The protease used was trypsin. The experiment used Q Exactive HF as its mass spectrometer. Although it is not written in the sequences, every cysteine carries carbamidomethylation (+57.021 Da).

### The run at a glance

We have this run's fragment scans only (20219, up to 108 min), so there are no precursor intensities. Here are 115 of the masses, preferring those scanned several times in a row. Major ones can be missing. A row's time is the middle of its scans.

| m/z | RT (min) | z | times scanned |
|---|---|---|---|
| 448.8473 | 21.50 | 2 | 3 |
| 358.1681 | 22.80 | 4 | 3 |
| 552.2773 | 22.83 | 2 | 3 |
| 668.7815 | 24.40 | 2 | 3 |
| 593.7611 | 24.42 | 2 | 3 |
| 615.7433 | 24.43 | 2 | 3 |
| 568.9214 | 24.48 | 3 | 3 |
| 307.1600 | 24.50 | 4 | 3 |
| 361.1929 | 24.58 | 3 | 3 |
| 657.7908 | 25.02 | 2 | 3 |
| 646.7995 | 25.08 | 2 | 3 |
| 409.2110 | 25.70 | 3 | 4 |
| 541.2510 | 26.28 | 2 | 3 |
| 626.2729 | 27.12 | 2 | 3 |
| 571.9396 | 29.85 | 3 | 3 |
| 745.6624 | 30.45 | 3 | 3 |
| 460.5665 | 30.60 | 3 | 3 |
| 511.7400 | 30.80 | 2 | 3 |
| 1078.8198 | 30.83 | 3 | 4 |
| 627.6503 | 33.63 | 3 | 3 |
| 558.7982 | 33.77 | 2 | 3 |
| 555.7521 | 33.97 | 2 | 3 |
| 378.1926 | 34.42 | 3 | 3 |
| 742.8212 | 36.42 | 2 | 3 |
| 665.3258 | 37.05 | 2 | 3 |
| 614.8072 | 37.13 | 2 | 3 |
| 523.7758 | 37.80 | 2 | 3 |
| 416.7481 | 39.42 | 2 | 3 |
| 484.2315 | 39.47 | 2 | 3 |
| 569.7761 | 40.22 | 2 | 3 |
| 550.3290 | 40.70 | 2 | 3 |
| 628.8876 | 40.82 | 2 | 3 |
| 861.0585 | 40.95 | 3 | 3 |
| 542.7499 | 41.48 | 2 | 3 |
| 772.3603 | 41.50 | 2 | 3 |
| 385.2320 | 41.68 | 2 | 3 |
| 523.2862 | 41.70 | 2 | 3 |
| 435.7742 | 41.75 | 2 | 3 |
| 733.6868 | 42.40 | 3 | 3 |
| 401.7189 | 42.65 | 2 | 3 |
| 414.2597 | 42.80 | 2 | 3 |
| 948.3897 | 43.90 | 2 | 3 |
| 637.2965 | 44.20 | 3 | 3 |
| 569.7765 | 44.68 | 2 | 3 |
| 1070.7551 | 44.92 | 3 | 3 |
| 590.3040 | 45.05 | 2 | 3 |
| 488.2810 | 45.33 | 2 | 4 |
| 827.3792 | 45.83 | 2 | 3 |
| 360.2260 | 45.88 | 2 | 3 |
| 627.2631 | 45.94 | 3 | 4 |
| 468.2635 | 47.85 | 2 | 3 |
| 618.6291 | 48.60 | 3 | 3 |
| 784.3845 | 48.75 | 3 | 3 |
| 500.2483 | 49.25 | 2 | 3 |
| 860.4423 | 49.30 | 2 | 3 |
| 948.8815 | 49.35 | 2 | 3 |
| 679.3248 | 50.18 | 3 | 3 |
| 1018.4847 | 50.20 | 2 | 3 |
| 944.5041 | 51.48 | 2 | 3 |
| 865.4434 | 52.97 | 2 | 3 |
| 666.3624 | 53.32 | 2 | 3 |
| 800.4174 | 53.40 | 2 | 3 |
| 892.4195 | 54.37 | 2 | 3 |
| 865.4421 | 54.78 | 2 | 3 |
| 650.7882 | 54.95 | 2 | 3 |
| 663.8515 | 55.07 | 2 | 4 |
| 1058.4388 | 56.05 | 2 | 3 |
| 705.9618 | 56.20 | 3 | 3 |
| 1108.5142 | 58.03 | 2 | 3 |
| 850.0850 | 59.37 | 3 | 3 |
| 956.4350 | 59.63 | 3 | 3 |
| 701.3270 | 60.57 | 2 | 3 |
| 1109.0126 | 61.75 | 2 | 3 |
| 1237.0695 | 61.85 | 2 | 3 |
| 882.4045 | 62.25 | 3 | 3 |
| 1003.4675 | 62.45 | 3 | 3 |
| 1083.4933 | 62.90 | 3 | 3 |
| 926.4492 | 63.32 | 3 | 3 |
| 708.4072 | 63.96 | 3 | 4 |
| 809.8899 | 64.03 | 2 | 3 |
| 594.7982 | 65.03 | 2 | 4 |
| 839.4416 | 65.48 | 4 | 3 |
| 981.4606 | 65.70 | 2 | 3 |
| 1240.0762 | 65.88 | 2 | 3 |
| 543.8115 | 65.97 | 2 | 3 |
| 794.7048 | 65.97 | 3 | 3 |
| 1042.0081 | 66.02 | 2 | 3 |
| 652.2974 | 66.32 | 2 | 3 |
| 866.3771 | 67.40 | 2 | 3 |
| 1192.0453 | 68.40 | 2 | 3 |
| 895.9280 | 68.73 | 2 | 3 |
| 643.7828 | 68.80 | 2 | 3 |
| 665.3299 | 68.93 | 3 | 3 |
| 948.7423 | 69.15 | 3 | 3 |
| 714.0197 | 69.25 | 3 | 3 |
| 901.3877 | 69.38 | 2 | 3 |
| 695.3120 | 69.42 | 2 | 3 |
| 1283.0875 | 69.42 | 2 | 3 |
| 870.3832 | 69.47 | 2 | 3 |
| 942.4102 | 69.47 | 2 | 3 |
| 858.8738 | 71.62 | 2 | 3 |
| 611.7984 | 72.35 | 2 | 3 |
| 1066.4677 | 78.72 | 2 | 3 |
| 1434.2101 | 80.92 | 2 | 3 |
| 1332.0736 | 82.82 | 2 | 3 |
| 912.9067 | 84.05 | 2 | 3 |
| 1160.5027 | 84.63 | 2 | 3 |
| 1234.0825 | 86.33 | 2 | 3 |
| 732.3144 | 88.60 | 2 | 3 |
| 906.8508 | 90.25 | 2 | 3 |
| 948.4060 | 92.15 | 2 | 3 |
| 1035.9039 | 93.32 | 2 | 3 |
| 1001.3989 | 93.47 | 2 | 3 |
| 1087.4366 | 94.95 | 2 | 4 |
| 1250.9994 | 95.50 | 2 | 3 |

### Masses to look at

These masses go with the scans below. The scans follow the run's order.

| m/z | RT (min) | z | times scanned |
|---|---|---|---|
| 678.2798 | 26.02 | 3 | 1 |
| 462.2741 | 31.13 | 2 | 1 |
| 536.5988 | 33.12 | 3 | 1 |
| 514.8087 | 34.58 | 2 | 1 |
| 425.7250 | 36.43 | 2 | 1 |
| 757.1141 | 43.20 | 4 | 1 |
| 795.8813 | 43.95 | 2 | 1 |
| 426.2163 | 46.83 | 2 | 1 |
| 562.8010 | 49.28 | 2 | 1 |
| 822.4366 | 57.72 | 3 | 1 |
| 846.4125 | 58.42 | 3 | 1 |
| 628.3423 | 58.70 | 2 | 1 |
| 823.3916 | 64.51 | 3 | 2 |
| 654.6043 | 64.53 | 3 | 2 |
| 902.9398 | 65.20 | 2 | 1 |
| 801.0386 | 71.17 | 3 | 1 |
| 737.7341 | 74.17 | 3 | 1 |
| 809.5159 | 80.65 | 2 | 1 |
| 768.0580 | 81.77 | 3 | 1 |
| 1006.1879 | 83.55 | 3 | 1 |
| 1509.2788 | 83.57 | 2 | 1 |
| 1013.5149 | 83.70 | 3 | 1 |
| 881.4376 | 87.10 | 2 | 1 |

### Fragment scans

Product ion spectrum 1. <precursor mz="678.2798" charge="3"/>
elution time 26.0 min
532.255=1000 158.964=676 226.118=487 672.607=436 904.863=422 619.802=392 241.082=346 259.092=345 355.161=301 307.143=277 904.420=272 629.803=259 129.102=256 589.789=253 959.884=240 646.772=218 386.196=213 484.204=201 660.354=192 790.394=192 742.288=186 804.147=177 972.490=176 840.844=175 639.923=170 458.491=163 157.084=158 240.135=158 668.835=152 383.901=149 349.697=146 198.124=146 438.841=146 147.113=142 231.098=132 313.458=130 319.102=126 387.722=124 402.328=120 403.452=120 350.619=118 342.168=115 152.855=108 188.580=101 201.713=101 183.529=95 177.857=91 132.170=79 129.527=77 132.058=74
Fragment assignments: nothing assigned
Top hit: no confident match

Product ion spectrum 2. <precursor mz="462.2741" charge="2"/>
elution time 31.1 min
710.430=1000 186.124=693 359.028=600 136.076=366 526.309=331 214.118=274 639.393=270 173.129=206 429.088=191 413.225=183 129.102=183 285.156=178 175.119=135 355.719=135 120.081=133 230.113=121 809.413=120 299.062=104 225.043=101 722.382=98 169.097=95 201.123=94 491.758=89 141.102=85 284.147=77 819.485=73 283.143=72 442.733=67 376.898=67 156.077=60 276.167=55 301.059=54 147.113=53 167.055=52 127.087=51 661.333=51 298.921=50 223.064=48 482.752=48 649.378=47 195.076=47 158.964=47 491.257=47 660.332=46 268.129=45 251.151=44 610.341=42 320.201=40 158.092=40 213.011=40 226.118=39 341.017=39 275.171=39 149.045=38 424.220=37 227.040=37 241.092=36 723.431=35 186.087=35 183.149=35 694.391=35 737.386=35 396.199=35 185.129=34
Fragment assignments:
y1 +R 175.119
y2 +T 276.167
y3 +H 413.225
y4 +L 526.309
y5 +I 639.393
y5++ 320.201
y6 +A 710.430
y6++ 355.719
b2 +NV 214.118
b3 +A 285.156
y1-NH3 158.092
y3-NH3 396.199
b3-NH3 268.129
a2 186.124
internal AI 185.129
internal LH 251.151
Top hit: NVAILHTR
Estimated confidence: 99%

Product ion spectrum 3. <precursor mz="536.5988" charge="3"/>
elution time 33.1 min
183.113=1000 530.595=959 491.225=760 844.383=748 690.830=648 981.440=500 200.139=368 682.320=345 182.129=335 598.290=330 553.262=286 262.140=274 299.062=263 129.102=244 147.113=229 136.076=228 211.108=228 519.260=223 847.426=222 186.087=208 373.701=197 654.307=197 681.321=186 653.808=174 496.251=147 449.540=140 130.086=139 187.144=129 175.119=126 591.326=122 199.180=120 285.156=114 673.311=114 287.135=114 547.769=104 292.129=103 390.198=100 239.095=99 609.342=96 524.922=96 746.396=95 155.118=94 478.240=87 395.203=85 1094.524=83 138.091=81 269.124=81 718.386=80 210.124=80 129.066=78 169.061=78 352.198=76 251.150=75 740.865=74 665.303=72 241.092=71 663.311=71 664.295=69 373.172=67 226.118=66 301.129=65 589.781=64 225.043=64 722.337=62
Fragment assignments:
y1 +K 147.113
y2 +D 262.140
y3 +Q 390.198
y4 +Y 553.262
y5 +Q 681.321
y6 +Y 844.383
y7 +H 981.440
y7++ 491.225
y8 +I 1094.524
y8++ 547.769
y9++ +T 598.290
y11++ +GQ 690.830
b3 +QVG 285.156
y1-H2O 129.102
y1-NH3 130.086
y3-NH3 373.172
y5-H2O 663.311
y5-NH3 664.295
y9-NH3++ 589.781
y10-NH3++ 653.808
y11-NH3++ 682.320
b2-H2O 210.124
b2-NH3 211.108
b4-H2O 395.203
b5-H2O 496.251
b7-H2O 746.396
b7-H2O++ 373.701
b9-H2O++ 519.260
b12-H2O++ 722.337
a2 200.139
parent-H2O+++ 530.595
internal GQ 186.087
internal IH 251.150
internal GQT-H2O 269.124
internal GQT 287.135
internal YQ 292.129
internal HY 301.129
internal TIH 352.198
Y immonium 136.076
y10-NH3++ iso1 654.307
Top hit: QVGQTIHYQYQDK
Estimated confidence: 99%

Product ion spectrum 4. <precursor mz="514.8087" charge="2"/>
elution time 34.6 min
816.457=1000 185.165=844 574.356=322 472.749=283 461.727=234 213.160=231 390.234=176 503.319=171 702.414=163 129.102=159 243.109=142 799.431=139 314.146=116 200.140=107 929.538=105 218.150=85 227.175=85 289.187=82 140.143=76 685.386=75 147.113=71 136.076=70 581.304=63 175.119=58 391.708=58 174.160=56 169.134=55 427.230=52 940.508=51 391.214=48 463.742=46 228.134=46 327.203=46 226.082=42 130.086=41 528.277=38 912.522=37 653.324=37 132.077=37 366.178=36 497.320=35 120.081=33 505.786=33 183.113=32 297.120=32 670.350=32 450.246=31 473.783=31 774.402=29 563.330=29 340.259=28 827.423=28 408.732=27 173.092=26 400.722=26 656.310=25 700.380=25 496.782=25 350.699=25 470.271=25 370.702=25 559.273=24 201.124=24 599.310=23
Fragment assignments:
y1 +K 147.113
y2 +A 218.150
y3 +A 289.187
y4 +T 390.234
y5 +L 503.319
y6 +A 574.356
y7 +Q 702.414
y8 +N 816.457
y8++ 408.732
y9 +I 929.538
b2 +VI 213.160
b3 +N 327.203
y1-H2O 129.102
y1-NH3 130.086
y2-H2O 200.140
y2-NH3 201.124
y7-NH3 685.386
y8-NH3 799.431
y9-NH3 912.522
a2 185.165
internal TA 173.092
internal IN 228.134
internal NQ 243.109
internal NQA 314.146
internal INQA 427.230
Top hit: VINQALTAAK
Estimated confidence: 99%

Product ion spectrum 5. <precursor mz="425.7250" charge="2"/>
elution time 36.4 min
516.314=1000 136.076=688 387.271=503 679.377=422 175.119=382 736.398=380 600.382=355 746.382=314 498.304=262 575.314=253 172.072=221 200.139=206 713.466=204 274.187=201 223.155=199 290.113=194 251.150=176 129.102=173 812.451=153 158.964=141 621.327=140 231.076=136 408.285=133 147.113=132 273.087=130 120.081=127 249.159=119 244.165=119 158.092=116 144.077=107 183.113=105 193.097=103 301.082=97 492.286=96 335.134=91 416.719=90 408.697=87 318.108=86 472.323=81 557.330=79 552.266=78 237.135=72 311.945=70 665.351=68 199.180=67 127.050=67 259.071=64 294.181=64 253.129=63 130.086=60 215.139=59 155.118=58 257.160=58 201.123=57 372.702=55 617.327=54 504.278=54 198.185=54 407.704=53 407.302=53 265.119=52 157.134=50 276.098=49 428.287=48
Fragment assignments:
y1 +R 175.119
y2 +V 274.187
y3 +L 387.271
y4 +E 516.314
y5 +Y 679.377
y6 +G 736.398
b2 +NG 172.072
b3 +Y 335.134
y1-NH3 158.092
y2-NH3 257.160
y4-H2O 498.304
b3-NH3 318.108
a2 144.077
parent-H2O++ 416.719
Y immonium 136.076
Top hit: NGYELVR
Estimated confidence: 99%

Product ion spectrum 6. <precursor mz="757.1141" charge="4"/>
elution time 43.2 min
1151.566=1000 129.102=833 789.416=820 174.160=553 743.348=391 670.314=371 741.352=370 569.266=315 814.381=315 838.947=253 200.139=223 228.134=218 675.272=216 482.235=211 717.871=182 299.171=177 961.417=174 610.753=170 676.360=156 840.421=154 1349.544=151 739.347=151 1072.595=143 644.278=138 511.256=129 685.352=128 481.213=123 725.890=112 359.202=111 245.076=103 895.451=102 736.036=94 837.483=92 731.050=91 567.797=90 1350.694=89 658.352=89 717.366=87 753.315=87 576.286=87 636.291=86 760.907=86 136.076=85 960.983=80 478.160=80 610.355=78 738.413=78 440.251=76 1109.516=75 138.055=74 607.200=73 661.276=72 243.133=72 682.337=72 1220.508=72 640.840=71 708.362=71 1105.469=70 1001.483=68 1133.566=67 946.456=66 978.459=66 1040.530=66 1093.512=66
Fragment assignments:
y4 482.235
y5 +S 569.266
y6 +T 670.314
y7 +A 741.352
y8 +V 840.421
y11 +PDV 1151.566
y11++ 576.286
y13 +AK 1350.694
y15++ +AV 760.907
y16++ +G 789.416
y17++ +V 838.947
y19++ +DE 960.983
b5 481.213
b6 +Y 644.278
b7 +V 743.348
b8 +A 814.381
b9 +M[Oxidation] 961.417
b11 +SG 1105.469
b12 +D 1220.508
b12++ 610.753
b13 +E 1349.544
b13++ 675.272
b15++ +VG 753.315
b22++ 1093.512
y11-H2O 1133.566
internal AK 200.139
internal VGA 228.134
internal DE 245.076
internal GAVA 299.171
internal KPDV 440.251
Y immonium 136.076
Top hit: SGAQHYVAM[Oxidation]SGDEVGAVAKPDVVATSGSYR
Estimated confidence: 99%

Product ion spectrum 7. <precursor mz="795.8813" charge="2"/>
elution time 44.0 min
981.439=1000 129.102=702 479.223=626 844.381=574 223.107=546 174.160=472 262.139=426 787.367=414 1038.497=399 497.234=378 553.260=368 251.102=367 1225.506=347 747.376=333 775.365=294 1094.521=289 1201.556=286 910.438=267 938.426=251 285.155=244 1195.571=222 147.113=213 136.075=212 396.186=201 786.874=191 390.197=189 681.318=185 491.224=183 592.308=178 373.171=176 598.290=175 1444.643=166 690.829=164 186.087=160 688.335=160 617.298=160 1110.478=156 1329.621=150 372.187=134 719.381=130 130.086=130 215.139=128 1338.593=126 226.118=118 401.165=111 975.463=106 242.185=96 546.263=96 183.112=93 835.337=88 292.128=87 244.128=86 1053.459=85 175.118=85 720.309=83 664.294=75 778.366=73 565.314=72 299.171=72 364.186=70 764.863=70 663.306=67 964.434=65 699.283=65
Against scan 3, the neutral mass is about 17.03 Da lighter. Shared peaks include scan 3's y4, y5, y6, y7, y7++, y8, y9++ and y11++.
Fragment assignments:
y1 +K 147.113
y2 +D 262.139
y3 +Q 390.197
y4 +Y 553.260
y5 +Q 681.318
y6 +Y 844.381
y7 +H 981.439
y7++ 491.224
y8 +I 1094.521
y9 +T 1195.571
y9++ 598.290
y11++ +GQ 690.829
b4 396.186
b5 +T 497.234
b7 +IH 747.376
b8 +Y 910.438
b9 +Q 1038.497
b10 +Y 1201.556
b11 +Q 1329.621
b12 +D 1444.643
y1-H2O 129.102
y1-NH3 130.086
y2-H2O 244.128
y3-H2O 372.187
y3-NH3 373.171
y5-H2O 663.306
y5-NH3 664.294
b3-NH3 251.102
b5-H2O 479.223
b6-H2O 592.308
a2 183.112
a7 719.381
parent-H2O++ 786.874
parent-NH3++ 787.367
internal GQ 186.087
internal TI 215.139
internal VGQ 285.155
internal YQ 292.128
Y immonium 136.075
Top hit: [Gln->pyro-Glu]-QVGQTIHYQYQDK
Estimated confidence: 99%

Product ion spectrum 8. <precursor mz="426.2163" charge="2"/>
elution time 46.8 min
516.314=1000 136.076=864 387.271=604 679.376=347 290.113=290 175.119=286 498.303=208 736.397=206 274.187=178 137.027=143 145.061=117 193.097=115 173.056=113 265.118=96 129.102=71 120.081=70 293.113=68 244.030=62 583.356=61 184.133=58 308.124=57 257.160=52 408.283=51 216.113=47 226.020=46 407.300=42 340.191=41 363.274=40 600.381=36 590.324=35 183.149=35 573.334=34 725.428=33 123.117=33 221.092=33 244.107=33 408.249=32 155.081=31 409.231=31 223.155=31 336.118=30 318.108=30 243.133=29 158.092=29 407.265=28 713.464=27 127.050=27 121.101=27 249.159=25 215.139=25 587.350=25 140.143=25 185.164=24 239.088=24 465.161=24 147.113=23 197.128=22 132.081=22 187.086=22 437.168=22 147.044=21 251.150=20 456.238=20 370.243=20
Compared with scan 5, this peptide measures about 0.98 Da heavier. The peaks in common include scan 5's y1, y2, y3, y4, y5 and y6. Moved by the same mass: that scan's b2 to 173.056, b3 to 336.118.
Fragment assignments:
y1 +R 175.119
y2 +V 274.187
y3 +L 387.271
y4 +E 516.314
y5 +Y 679.376
y5++ 340.191
y6 +G 736.397
b2 +N[Deamidated]G 173.056
b3 +Y 336.118
b4 +E 465.161
y1-NH3 158.092
y2-NH3 257.160
y3-NH3 370.243
y4-H2O 498.303
b3-H2O 318.108
a2 145.061
a3 308.124
a4 437.168
internal GY-CO 193.097
internal EL-CO 215.139
internal GY 221.092
internal EL 243.133
internal YE-CO 265.118
internal YE 293.113
Y immonium 136.076
Top hit: N[Deamidated]GYELVR
Estimated confidence: 99%

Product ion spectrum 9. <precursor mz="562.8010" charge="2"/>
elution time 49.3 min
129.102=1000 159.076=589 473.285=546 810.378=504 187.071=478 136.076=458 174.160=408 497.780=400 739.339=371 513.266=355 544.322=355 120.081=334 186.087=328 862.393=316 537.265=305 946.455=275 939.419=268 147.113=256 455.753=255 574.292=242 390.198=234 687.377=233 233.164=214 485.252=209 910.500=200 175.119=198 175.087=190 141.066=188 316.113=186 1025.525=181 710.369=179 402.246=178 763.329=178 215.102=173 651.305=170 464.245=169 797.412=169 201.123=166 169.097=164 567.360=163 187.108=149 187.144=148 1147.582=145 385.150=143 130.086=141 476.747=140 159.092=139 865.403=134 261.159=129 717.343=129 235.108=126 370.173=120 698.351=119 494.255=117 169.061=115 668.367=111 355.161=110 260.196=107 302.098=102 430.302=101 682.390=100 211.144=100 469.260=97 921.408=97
Fragment assignments:
y1 +K 147.113
y2 +I 260.196
y4 +GL 430.302
y5 +H 567.360
y6 +D 682.390
y7 +D 797.412
y8 +L 910.500
y8++ 455.753
y9 +D 1025.525
y9++ 513.266
b2 +VD 215.102
b8 865.403
y1-H2O 129.102
y1-NH3 130.086
a2 187.108
Top hit: VDLDDHGLIK
Estimated confidence: 99%

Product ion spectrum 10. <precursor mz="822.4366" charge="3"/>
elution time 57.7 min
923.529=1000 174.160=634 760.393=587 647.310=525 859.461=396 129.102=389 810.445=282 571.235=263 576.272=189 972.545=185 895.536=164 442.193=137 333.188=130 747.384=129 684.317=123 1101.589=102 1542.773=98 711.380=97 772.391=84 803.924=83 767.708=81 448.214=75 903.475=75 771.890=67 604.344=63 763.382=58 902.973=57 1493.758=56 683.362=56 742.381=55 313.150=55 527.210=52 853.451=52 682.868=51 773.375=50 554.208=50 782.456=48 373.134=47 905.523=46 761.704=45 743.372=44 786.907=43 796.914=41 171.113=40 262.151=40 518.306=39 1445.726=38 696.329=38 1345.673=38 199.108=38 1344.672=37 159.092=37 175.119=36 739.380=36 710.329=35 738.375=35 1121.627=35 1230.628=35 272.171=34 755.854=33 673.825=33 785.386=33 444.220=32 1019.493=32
Fragment assignments:
y1 +R 175.119
y2 +S 262.151
y3 +A 333.188
y4 +D 448.214
y5 +Q 576.272
y6 +A 647.310
y7 +I 760.393
y8 +V 859.461
y9 +L 972.545
y10 +E 1101.589
y11 +E 1230.628
y12 +N 1344.672
y13 +T 1445.726
y14 +P 1542.773
y14++ 771.890
b4 444.220
b7 +PAV 711.380
b8 +V 810.445
b9 +I 923.529
b11 +PT 1121.627
b13++ +NE 682.868
b14 +E 1493.758
b14++ 747.384
b15++ +L 803.924
b16++ +V 853.451
y7-H2O 742.381
y7-NH3 743.372
y14-NH3++ 763.382
b9-H2O 905.523
b14-H2O++ 738.375
a9 895.536
internal AV 171.113
internal PT 199.108
internal PTN 313.150
internal NEE 373.134
internal PTNE 442.193
internal PTNEE 571.235
internal PTNEEL 684.317
y14++ iso1 772.391
y12 iso1 1345.673
Top hit: EGTRPAVVIPTNEELVIAQDASR
Estimated confidence: 99%

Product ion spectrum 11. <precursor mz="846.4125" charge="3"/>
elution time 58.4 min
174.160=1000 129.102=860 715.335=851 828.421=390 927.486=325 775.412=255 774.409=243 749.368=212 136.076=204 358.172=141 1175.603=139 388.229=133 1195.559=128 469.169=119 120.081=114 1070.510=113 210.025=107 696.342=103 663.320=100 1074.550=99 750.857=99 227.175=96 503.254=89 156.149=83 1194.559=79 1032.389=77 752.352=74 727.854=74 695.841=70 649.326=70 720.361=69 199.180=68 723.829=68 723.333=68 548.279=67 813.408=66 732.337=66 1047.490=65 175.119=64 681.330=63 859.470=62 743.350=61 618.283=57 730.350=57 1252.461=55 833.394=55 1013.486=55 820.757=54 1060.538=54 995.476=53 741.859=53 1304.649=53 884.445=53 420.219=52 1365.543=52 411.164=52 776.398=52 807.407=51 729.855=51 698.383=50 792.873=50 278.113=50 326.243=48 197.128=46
Fragment assignments:
y1 +R 175.119
y4 +VGG 388.229
y5 +D 503.254
y6 +D 618.283
y7 +P 715.335
y7++ 358.172
y8 +I 828.421
y9 +V 927.486
y10 +F 1074.550
y11 +T 1175.603
y12 +E 1304.649
b7 698.383
b8 +D 813.408
b9 +A 884.445
b10 +E 1013.486
b11 +G 1070.510
b14++ +YET 732.337
b10-H2O 995.476
b14-H2O++ 723.333
F immonium 120.081
Y immonium 136.076
b14-H2O++ iso1 723.829
Top hit: GALKQEADAEGYETFVIPDDVGGR
Estimated confidence: 99%

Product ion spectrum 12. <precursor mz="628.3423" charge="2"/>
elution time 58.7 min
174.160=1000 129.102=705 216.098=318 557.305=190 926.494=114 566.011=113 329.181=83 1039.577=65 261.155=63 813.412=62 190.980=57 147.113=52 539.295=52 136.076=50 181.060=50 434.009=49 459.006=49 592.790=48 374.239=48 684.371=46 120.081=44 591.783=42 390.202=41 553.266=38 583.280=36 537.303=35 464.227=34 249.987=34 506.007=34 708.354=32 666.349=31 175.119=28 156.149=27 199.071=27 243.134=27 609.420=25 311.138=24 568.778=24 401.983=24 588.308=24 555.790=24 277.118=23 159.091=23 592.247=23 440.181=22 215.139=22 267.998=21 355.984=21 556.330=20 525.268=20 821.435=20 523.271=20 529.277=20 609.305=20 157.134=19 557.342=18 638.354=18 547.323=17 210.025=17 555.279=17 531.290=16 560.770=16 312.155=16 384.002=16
Fragment assignments:
y1 +K 147.113
y2 +N 261.155
y3 +I 374.239
y4 +Y 537.303
y5 +F 684.371
y6 +E 813.412
y7 +L 926.494
y8 +I 1039.577
b2 +SQ 216.098
b3 +I 329.181
y1-H2O 129.102
b2-NH3 199.071
b3-NH3 312.155
internal LEF 390.202
internal EFY 440.181
internal LEFY 553.266
F immonium 120.081
Y immonium 136.076
Top hit: SQILEFYINK with an M+1 precursor
Estimated confidence: 99%

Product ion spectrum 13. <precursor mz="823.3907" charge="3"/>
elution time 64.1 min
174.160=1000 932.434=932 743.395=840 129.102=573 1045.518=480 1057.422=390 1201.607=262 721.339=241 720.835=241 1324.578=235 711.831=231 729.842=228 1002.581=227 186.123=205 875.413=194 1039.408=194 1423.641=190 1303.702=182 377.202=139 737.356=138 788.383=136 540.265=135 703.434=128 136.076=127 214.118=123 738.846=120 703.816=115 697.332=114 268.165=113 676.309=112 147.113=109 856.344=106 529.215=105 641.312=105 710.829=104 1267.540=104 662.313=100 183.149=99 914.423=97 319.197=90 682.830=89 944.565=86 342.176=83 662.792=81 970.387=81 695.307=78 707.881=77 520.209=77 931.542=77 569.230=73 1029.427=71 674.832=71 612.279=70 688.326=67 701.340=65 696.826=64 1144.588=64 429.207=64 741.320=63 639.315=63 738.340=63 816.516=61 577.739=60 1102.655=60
Fragment assignments:
y1 +K 147.113
y3 +TE 377.202
y4 +Y 540.265
y5 +T 641.312
y6 +F 788.383
y7 +S 875.413
y8 +G 932.434
y9 +I 1045.518
y10 +V 1144.588
y11 +G 1201.607
b4 612.279
b5 +E 741.320
b6 +D 856.344
b7 +N 970.387
b8 +S 1057.422
b8++ 529.215
b9++ +P 577.739
b11 +LG 1324.578
b11++ 662.792
b12 +V 1423.641
b16++ 914.423
y1-H2O 129.102
y7-H2O++ 429.207
b8-H2O 1039.408
b8-H2O++ 520.209
b9-NH3++ 569.230
b12-NH3++ 703.816
a8 1029.427
internal PLG 268.165
Y immonium 136.076
Top hit: YRYEEDNSPLGVIGSFTYTEK
Estimated confidence: 99%

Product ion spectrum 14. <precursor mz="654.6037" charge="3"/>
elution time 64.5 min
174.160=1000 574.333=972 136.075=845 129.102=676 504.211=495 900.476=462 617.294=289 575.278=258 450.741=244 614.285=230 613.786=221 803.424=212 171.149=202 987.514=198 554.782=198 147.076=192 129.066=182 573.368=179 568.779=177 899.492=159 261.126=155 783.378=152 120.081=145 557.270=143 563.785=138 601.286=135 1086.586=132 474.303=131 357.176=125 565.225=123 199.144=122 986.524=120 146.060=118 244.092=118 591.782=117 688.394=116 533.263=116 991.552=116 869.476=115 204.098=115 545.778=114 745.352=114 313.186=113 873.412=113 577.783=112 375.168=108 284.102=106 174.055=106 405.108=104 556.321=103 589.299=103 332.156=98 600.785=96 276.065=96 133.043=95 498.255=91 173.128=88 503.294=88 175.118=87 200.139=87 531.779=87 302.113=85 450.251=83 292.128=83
Fragment assignments: nothing assigned
Top hit: unassigned

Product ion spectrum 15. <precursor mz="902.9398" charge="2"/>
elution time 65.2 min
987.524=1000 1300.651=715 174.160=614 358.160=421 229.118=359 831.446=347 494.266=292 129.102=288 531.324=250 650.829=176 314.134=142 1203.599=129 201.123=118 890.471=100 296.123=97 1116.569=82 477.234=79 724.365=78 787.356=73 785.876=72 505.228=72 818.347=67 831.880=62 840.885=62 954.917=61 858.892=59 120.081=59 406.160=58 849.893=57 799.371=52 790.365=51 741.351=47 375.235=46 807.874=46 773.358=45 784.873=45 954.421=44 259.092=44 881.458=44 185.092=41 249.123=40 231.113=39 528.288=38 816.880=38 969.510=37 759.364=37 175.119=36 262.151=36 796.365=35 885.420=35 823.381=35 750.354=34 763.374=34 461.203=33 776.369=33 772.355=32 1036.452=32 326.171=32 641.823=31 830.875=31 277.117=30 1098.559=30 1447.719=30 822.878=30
Fragment assignments:
y1 +R 175.119
y2 +S 262.151
y3 +I 375.235
y5 +GV 531.324
y8 +PFD 890.471
y9 +P 987.524
y9++ 494.266
y10 +E 1116.569
y11 +S 1203.599
y12 +P 1300.651
y12++ 650.829
y13 +F 1447.719
y13++ 724.365
b2 +VE 229.118
b3 +E 358.160
b4 +F 505.228
b7 +PSE 818.347
y9-H2O 969.510
y10-H2O 1098.559
y12-H2O++ 641.823
a2 201.123
a4 477.234
a7 790.365
internal PS 185.092
internal EF-CO 249.123
internal EE 259.092
internal EF 277.117
internal PSE-H2O 296.123
internal PSE 314.134
internal EEF 406.160
internal EFPS 461.203
F immonium 120.081
Top hit: VEEFPSEPPFDGVISR
Estimated confidence: 99%

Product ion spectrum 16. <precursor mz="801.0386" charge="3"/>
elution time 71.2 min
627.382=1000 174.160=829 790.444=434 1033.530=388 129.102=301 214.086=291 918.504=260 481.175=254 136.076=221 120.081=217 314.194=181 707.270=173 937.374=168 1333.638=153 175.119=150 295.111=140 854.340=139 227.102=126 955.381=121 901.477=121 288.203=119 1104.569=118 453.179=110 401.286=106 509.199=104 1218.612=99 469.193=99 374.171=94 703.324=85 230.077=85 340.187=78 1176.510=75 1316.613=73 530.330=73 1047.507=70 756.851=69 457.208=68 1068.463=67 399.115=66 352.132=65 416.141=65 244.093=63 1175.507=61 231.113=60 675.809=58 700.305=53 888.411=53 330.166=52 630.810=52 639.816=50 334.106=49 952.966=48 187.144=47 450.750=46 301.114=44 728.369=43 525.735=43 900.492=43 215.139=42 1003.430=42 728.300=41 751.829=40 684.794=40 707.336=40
Fragment assignments:
y1 +R 175.119
y2 +L 288.203
y3 +I 401.286
y4 +E 530.330
y5 +P 627.382
y5++ 314.194
y6 +Y 790.444
y7 +Q 918.504
y8 +D 1033.530
y9 +A 1104.569
y10 +N 1218.612
y11 +D 1333.638
b2 +FM[Oxidation] 295.111
b3 +G 352.132
b4 +E 481.175
b6 +PE 707.270
b7 +F 854.340
b8 +T 955.381
b9 +I 1068.463
y7-H2O 900.492
y7-NH3 901.477
y7-H2O++ 450.750
y11-NH3 1316.613
b2-CH4SO 231.113
b8-H2O 937.374
a4 453.179
internal TI-CO 187.144
internal TI 215.139
internal EP 227.102
internal DN 230.077
internal DQ 244.093
internal DNA 301.114
internal TID 330.166
internal M[Oxidation]GE 334.106
internal PEI 340.187
internal PEF 374.171
internal DNAD 416.141
F immonium 120.081
Y immonium 136.076
Top hit: FM[Oxidation]GEPEFTIDNADQYPEILR
Estimated confidence: 99%

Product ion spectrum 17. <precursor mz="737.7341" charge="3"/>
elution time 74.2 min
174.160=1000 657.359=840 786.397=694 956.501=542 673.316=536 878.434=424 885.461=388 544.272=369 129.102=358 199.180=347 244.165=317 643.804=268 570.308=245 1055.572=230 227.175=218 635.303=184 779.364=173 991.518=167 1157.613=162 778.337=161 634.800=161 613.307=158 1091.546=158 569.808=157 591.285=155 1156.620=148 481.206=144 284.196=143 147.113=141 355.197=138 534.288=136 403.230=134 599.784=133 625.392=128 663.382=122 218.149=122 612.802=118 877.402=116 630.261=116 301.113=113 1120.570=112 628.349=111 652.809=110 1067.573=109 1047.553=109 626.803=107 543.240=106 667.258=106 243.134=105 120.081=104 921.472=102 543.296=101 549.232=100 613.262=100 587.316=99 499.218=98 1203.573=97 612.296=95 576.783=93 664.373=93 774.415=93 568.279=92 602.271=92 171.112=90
Fragment assignments:
y1 +K 147.113
y2 +P 244.165
y5 +GNE 544.272
y6 +E 673.316
y7 +L 786.397
y8 +V 885.461
y9 +A 956.501
y10 +V 1055.572
b2 +II 227.175
b3 +G 284.196
b6 +IDL 625.392
b12 1156.620
y1-H2O 129.102
y3-H2O 355.197
b11-H2O 1067.573
a2 199.180
internal EGN 301.113
Top hit: IIGIDLGTTNSAVAVLEGNEPK
Estimated confidence: 99%

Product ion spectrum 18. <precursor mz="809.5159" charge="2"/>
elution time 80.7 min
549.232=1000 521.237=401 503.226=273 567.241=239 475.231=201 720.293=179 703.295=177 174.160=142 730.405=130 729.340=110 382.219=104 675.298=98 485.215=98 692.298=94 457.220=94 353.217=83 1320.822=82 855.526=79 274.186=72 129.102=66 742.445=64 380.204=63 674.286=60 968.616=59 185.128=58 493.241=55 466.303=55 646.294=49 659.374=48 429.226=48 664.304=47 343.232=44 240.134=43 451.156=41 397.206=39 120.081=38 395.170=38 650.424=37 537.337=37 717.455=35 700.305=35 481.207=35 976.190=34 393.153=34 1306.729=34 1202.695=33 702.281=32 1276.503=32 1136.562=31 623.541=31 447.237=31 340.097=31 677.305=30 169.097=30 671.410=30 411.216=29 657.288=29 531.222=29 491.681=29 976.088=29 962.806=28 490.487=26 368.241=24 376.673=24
Fragment assignments:
y3 +PVK 343.232
y7 671.410
y8 +A 742.445
y9 +L 855.526
y10 +I 968.616
y14 1320.822
y15++ +I 717.455
b2 +IA 185.128
b5 +IPA 466.303
b6 +A 537.337
b7 +L 650.424
y1-H2O 129.102
Top hit: IAIPAALILAVGATPVK
Estimated confidence: 90%

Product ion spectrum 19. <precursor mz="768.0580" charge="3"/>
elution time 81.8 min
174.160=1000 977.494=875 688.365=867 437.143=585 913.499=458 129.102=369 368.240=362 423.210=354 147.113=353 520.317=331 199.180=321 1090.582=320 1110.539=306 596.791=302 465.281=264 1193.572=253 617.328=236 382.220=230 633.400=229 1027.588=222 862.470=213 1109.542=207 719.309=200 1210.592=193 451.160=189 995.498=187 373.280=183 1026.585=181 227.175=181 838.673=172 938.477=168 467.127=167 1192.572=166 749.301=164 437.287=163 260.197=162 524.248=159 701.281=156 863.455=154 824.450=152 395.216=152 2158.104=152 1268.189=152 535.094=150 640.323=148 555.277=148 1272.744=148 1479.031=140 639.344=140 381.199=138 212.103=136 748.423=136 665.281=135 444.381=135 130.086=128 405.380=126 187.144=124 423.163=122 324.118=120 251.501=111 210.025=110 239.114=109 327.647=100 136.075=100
Fragment assignments: nothing assigned
Top hit: not identified

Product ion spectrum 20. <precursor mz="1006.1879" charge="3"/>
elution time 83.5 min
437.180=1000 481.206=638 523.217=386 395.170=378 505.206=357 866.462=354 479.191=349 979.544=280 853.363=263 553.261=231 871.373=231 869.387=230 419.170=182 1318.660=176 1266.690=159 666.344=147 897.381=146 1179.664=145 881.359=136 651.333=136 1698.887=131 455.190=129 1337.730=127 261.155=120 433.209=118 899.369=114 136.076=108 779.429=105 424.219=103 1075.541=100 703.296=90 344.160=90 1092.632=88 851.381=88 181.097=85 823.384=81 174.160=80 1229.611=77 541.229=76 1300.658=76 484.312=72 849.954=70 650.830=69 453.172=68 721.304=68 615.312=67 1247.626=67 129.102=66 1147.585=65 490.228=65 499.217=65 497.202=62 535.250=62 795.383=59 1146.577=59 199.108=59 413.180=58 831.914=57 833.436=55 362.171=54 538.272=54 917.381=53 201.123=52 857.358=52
Fragment assignments:
y2 +NK 261.155
y3 +Y 424.219
y4 +E 553.261
y5 +I 666.344
y6 +I 779.429
y7 +S 866.462
y8 +I 979.544
y9 +L 1092.632
y10 +S 1179.664
y11 +S 1266.690
y12 +A 1337.730
y15 +PTY 1698.887
y15++ 849.954
b5 484.312
b10 1075.541
b11 +A 1146.577
b12 +T 1247.626
b13 +A 1318.660
y1-H2O 129.102
y4-H2O 535.250
b12-H2O 1229.611
b13-H2O 1300.658
internal PTY-H2O 344.160
internal PTY 362.171
internal APTY 433.209
Y immonium 136.076
b11 iso1 1147.585
Top hit: VASLLQQDGYATAPTYASSLISIIEYNK
Estimated confidence: 99%

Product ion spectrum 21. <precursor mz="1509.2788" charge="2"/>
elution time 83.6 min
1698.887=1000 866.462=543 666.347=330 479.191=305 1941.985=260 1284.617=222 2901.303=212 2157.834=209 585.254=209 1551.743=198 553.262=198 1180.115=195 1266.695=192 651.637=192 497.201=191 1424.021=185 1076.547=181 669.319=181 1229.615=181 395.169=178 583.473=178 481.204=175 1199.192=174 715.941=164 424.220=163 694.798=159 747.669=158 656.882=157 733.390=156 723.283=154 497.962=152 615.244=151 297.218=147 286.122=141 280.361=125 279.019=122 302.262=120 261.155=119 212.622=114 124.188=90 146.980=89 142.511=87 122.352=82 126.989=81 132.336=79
Fragment assignments:
y2 +NK 261.155
y3 +Y 424.220
y4 +E 553.262
y5 +I 666.347
y7 +SI 866.462
y11 1266.695
y15 1698.887
b12-H2O 1229.615
Top hit: VASLLQQDGYATAPTYASSLISIIEYNK with an M+1 precursor
Estimated confidence: 90%

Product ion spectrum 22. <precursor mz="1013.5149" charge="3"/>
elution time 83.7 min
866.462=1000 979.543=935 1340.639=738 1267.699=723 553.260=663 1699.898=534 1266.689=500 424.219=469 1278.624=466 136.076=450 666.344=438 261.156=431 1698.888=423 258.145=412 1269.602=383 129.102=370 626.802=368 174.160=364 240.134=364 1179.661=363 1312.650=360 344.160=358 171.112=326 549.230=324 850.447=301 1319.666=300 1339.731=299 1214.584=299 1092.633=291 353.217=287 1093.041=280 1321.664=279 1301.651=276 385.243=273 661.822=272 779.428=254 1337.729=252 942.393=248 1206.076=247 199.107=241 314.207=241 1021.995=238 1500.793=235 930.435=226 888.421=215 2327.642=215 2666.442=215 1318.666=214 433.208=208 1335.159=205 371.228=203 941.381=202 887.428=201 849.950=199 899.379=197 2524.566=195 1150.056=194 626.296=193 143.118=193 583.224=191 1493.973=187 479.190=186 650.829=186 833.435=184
Relative to scan 20, this peptide measures about 21.98 Da heavier. The peaks in common include that scan's y7, y8, y9, y10, y11, y12, y15 and y15++. Shifted by that mass: scan 20's b12 to 1269.602, b13 to 1340.639.
Fragment assignments:
y2 +NK 261.156
y3 +Y 424.219
y4 +E 553.260
y5 +I 666.344
y6 +I 779.428
y7 +S 866.462
y8 +I 979.543
y9 +L 1092.633
y10 +S 1179.661
y11 +S 1266.689
y12 +A 1337.729
y13 +Y 1500.793
y15 +PT 1698.888
y15++ 849.950
y21++ 1150.056
b2 +VA 171.112
b3 +S 258.145
b4 +L 371.228
b12 1269.602
b13 +A 1340.639
y1-H2O 129.102
b3-H2O 240.134
b4-H2O 353.217
a2 143.118
a13 1312.650
internal PT 199.107
internal SLL 314.207
internal ASLL 385.243
internal APTY 433.208
Y immonium 136.076
y15++ iso1 850.447
y11 iso1 1267.699
y15 iso1 1699.898
Top hit: VASLLQQDGYATAPTYASSLISIIEYNK with a sodium ion in place of a proton (+21.982 Da) (unlocalised)
Estimated confidence: 90%

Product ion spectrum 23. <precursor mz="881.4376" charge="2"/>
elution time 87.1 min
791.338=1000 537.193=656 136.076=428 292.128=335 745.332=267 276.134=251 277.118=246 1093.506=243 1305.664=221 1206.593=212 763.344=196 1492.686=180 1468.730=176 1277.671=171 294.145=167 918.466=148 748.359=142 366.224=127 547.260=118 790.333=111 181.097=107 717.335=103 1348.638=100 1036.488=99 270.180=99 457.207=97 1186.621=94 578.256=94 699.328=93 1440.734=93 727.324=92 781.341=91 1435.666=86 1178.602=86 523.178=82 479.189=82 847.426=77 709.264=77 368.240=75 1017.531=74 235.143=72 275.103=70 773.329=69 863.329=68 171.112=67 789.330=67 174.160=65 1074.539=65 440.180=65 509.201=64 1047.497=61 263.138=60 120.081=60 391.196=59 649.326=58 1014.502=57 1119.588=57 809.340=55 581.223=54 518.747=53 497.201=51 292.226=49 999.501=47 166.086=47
Fragment assignments: nothing assigned
Top hit: unassigned

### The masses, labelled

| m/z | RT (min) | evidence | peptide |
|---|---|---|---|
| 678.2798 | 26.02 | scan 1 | not assigned |
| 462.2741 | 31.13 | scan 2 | NVAILHTR |
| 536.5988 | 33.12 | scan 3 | QVGQTIHYQYQDK |
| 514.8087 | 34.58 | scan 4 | VINQALTAAK |
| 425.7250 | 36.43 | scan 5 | NGYELVR |
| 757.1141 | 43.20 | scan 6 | SGAQHYVAM[Oxidation]SGDEVGAVAKPDVVATSGSYR |
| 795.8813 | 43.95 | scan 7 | [Gln->pyro-Glu]-QVGQTIHYQYQDK |
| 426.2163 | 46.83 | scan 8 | N[Deamidated]GYELVR |
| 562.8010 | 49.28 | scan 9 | VDLDDHGLIK |
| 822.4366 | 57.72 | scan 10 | EGTRPAVVIPTNEELVIAQDASR |
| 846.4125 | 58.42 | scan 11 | GALKQEADAEGYETFVIPDDVGGR |
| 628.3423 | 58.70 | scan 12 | SQILEFYINK with an M+1 precursor |
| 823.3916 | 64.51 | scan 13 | YRYEEDNSPLGVIGSFTYTEK |
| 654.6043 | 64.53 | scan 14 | not assigned |
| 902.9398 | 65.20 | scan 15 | VEEFPSEPPFDGVISR |
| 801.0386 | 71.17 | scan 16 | FM[Oxidation]GEPEFTIDNADQYPEILR |
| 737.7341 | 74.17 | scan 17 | IIGIDLGTTNSAVAVLEGNEPK |
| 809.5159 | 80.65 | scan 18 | IAIPAALILAVGATPVK |
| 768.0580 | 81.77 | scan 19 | not assigned |
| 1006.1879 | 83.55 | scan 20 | VASLLQQDGYATAPTYASSLISIIEYNK |
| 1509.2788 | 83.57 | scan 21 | VASLLQQDGYATAPTYASSLISIIEYNK with an M+1 precursor |
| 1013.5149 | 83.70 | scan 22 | VASLLQQDGYATAPTYASSLISIIEYNK plus a sodium ion in place of a proton (+21.982 Da), site not determined |
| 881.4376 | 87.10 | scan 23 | not assigned |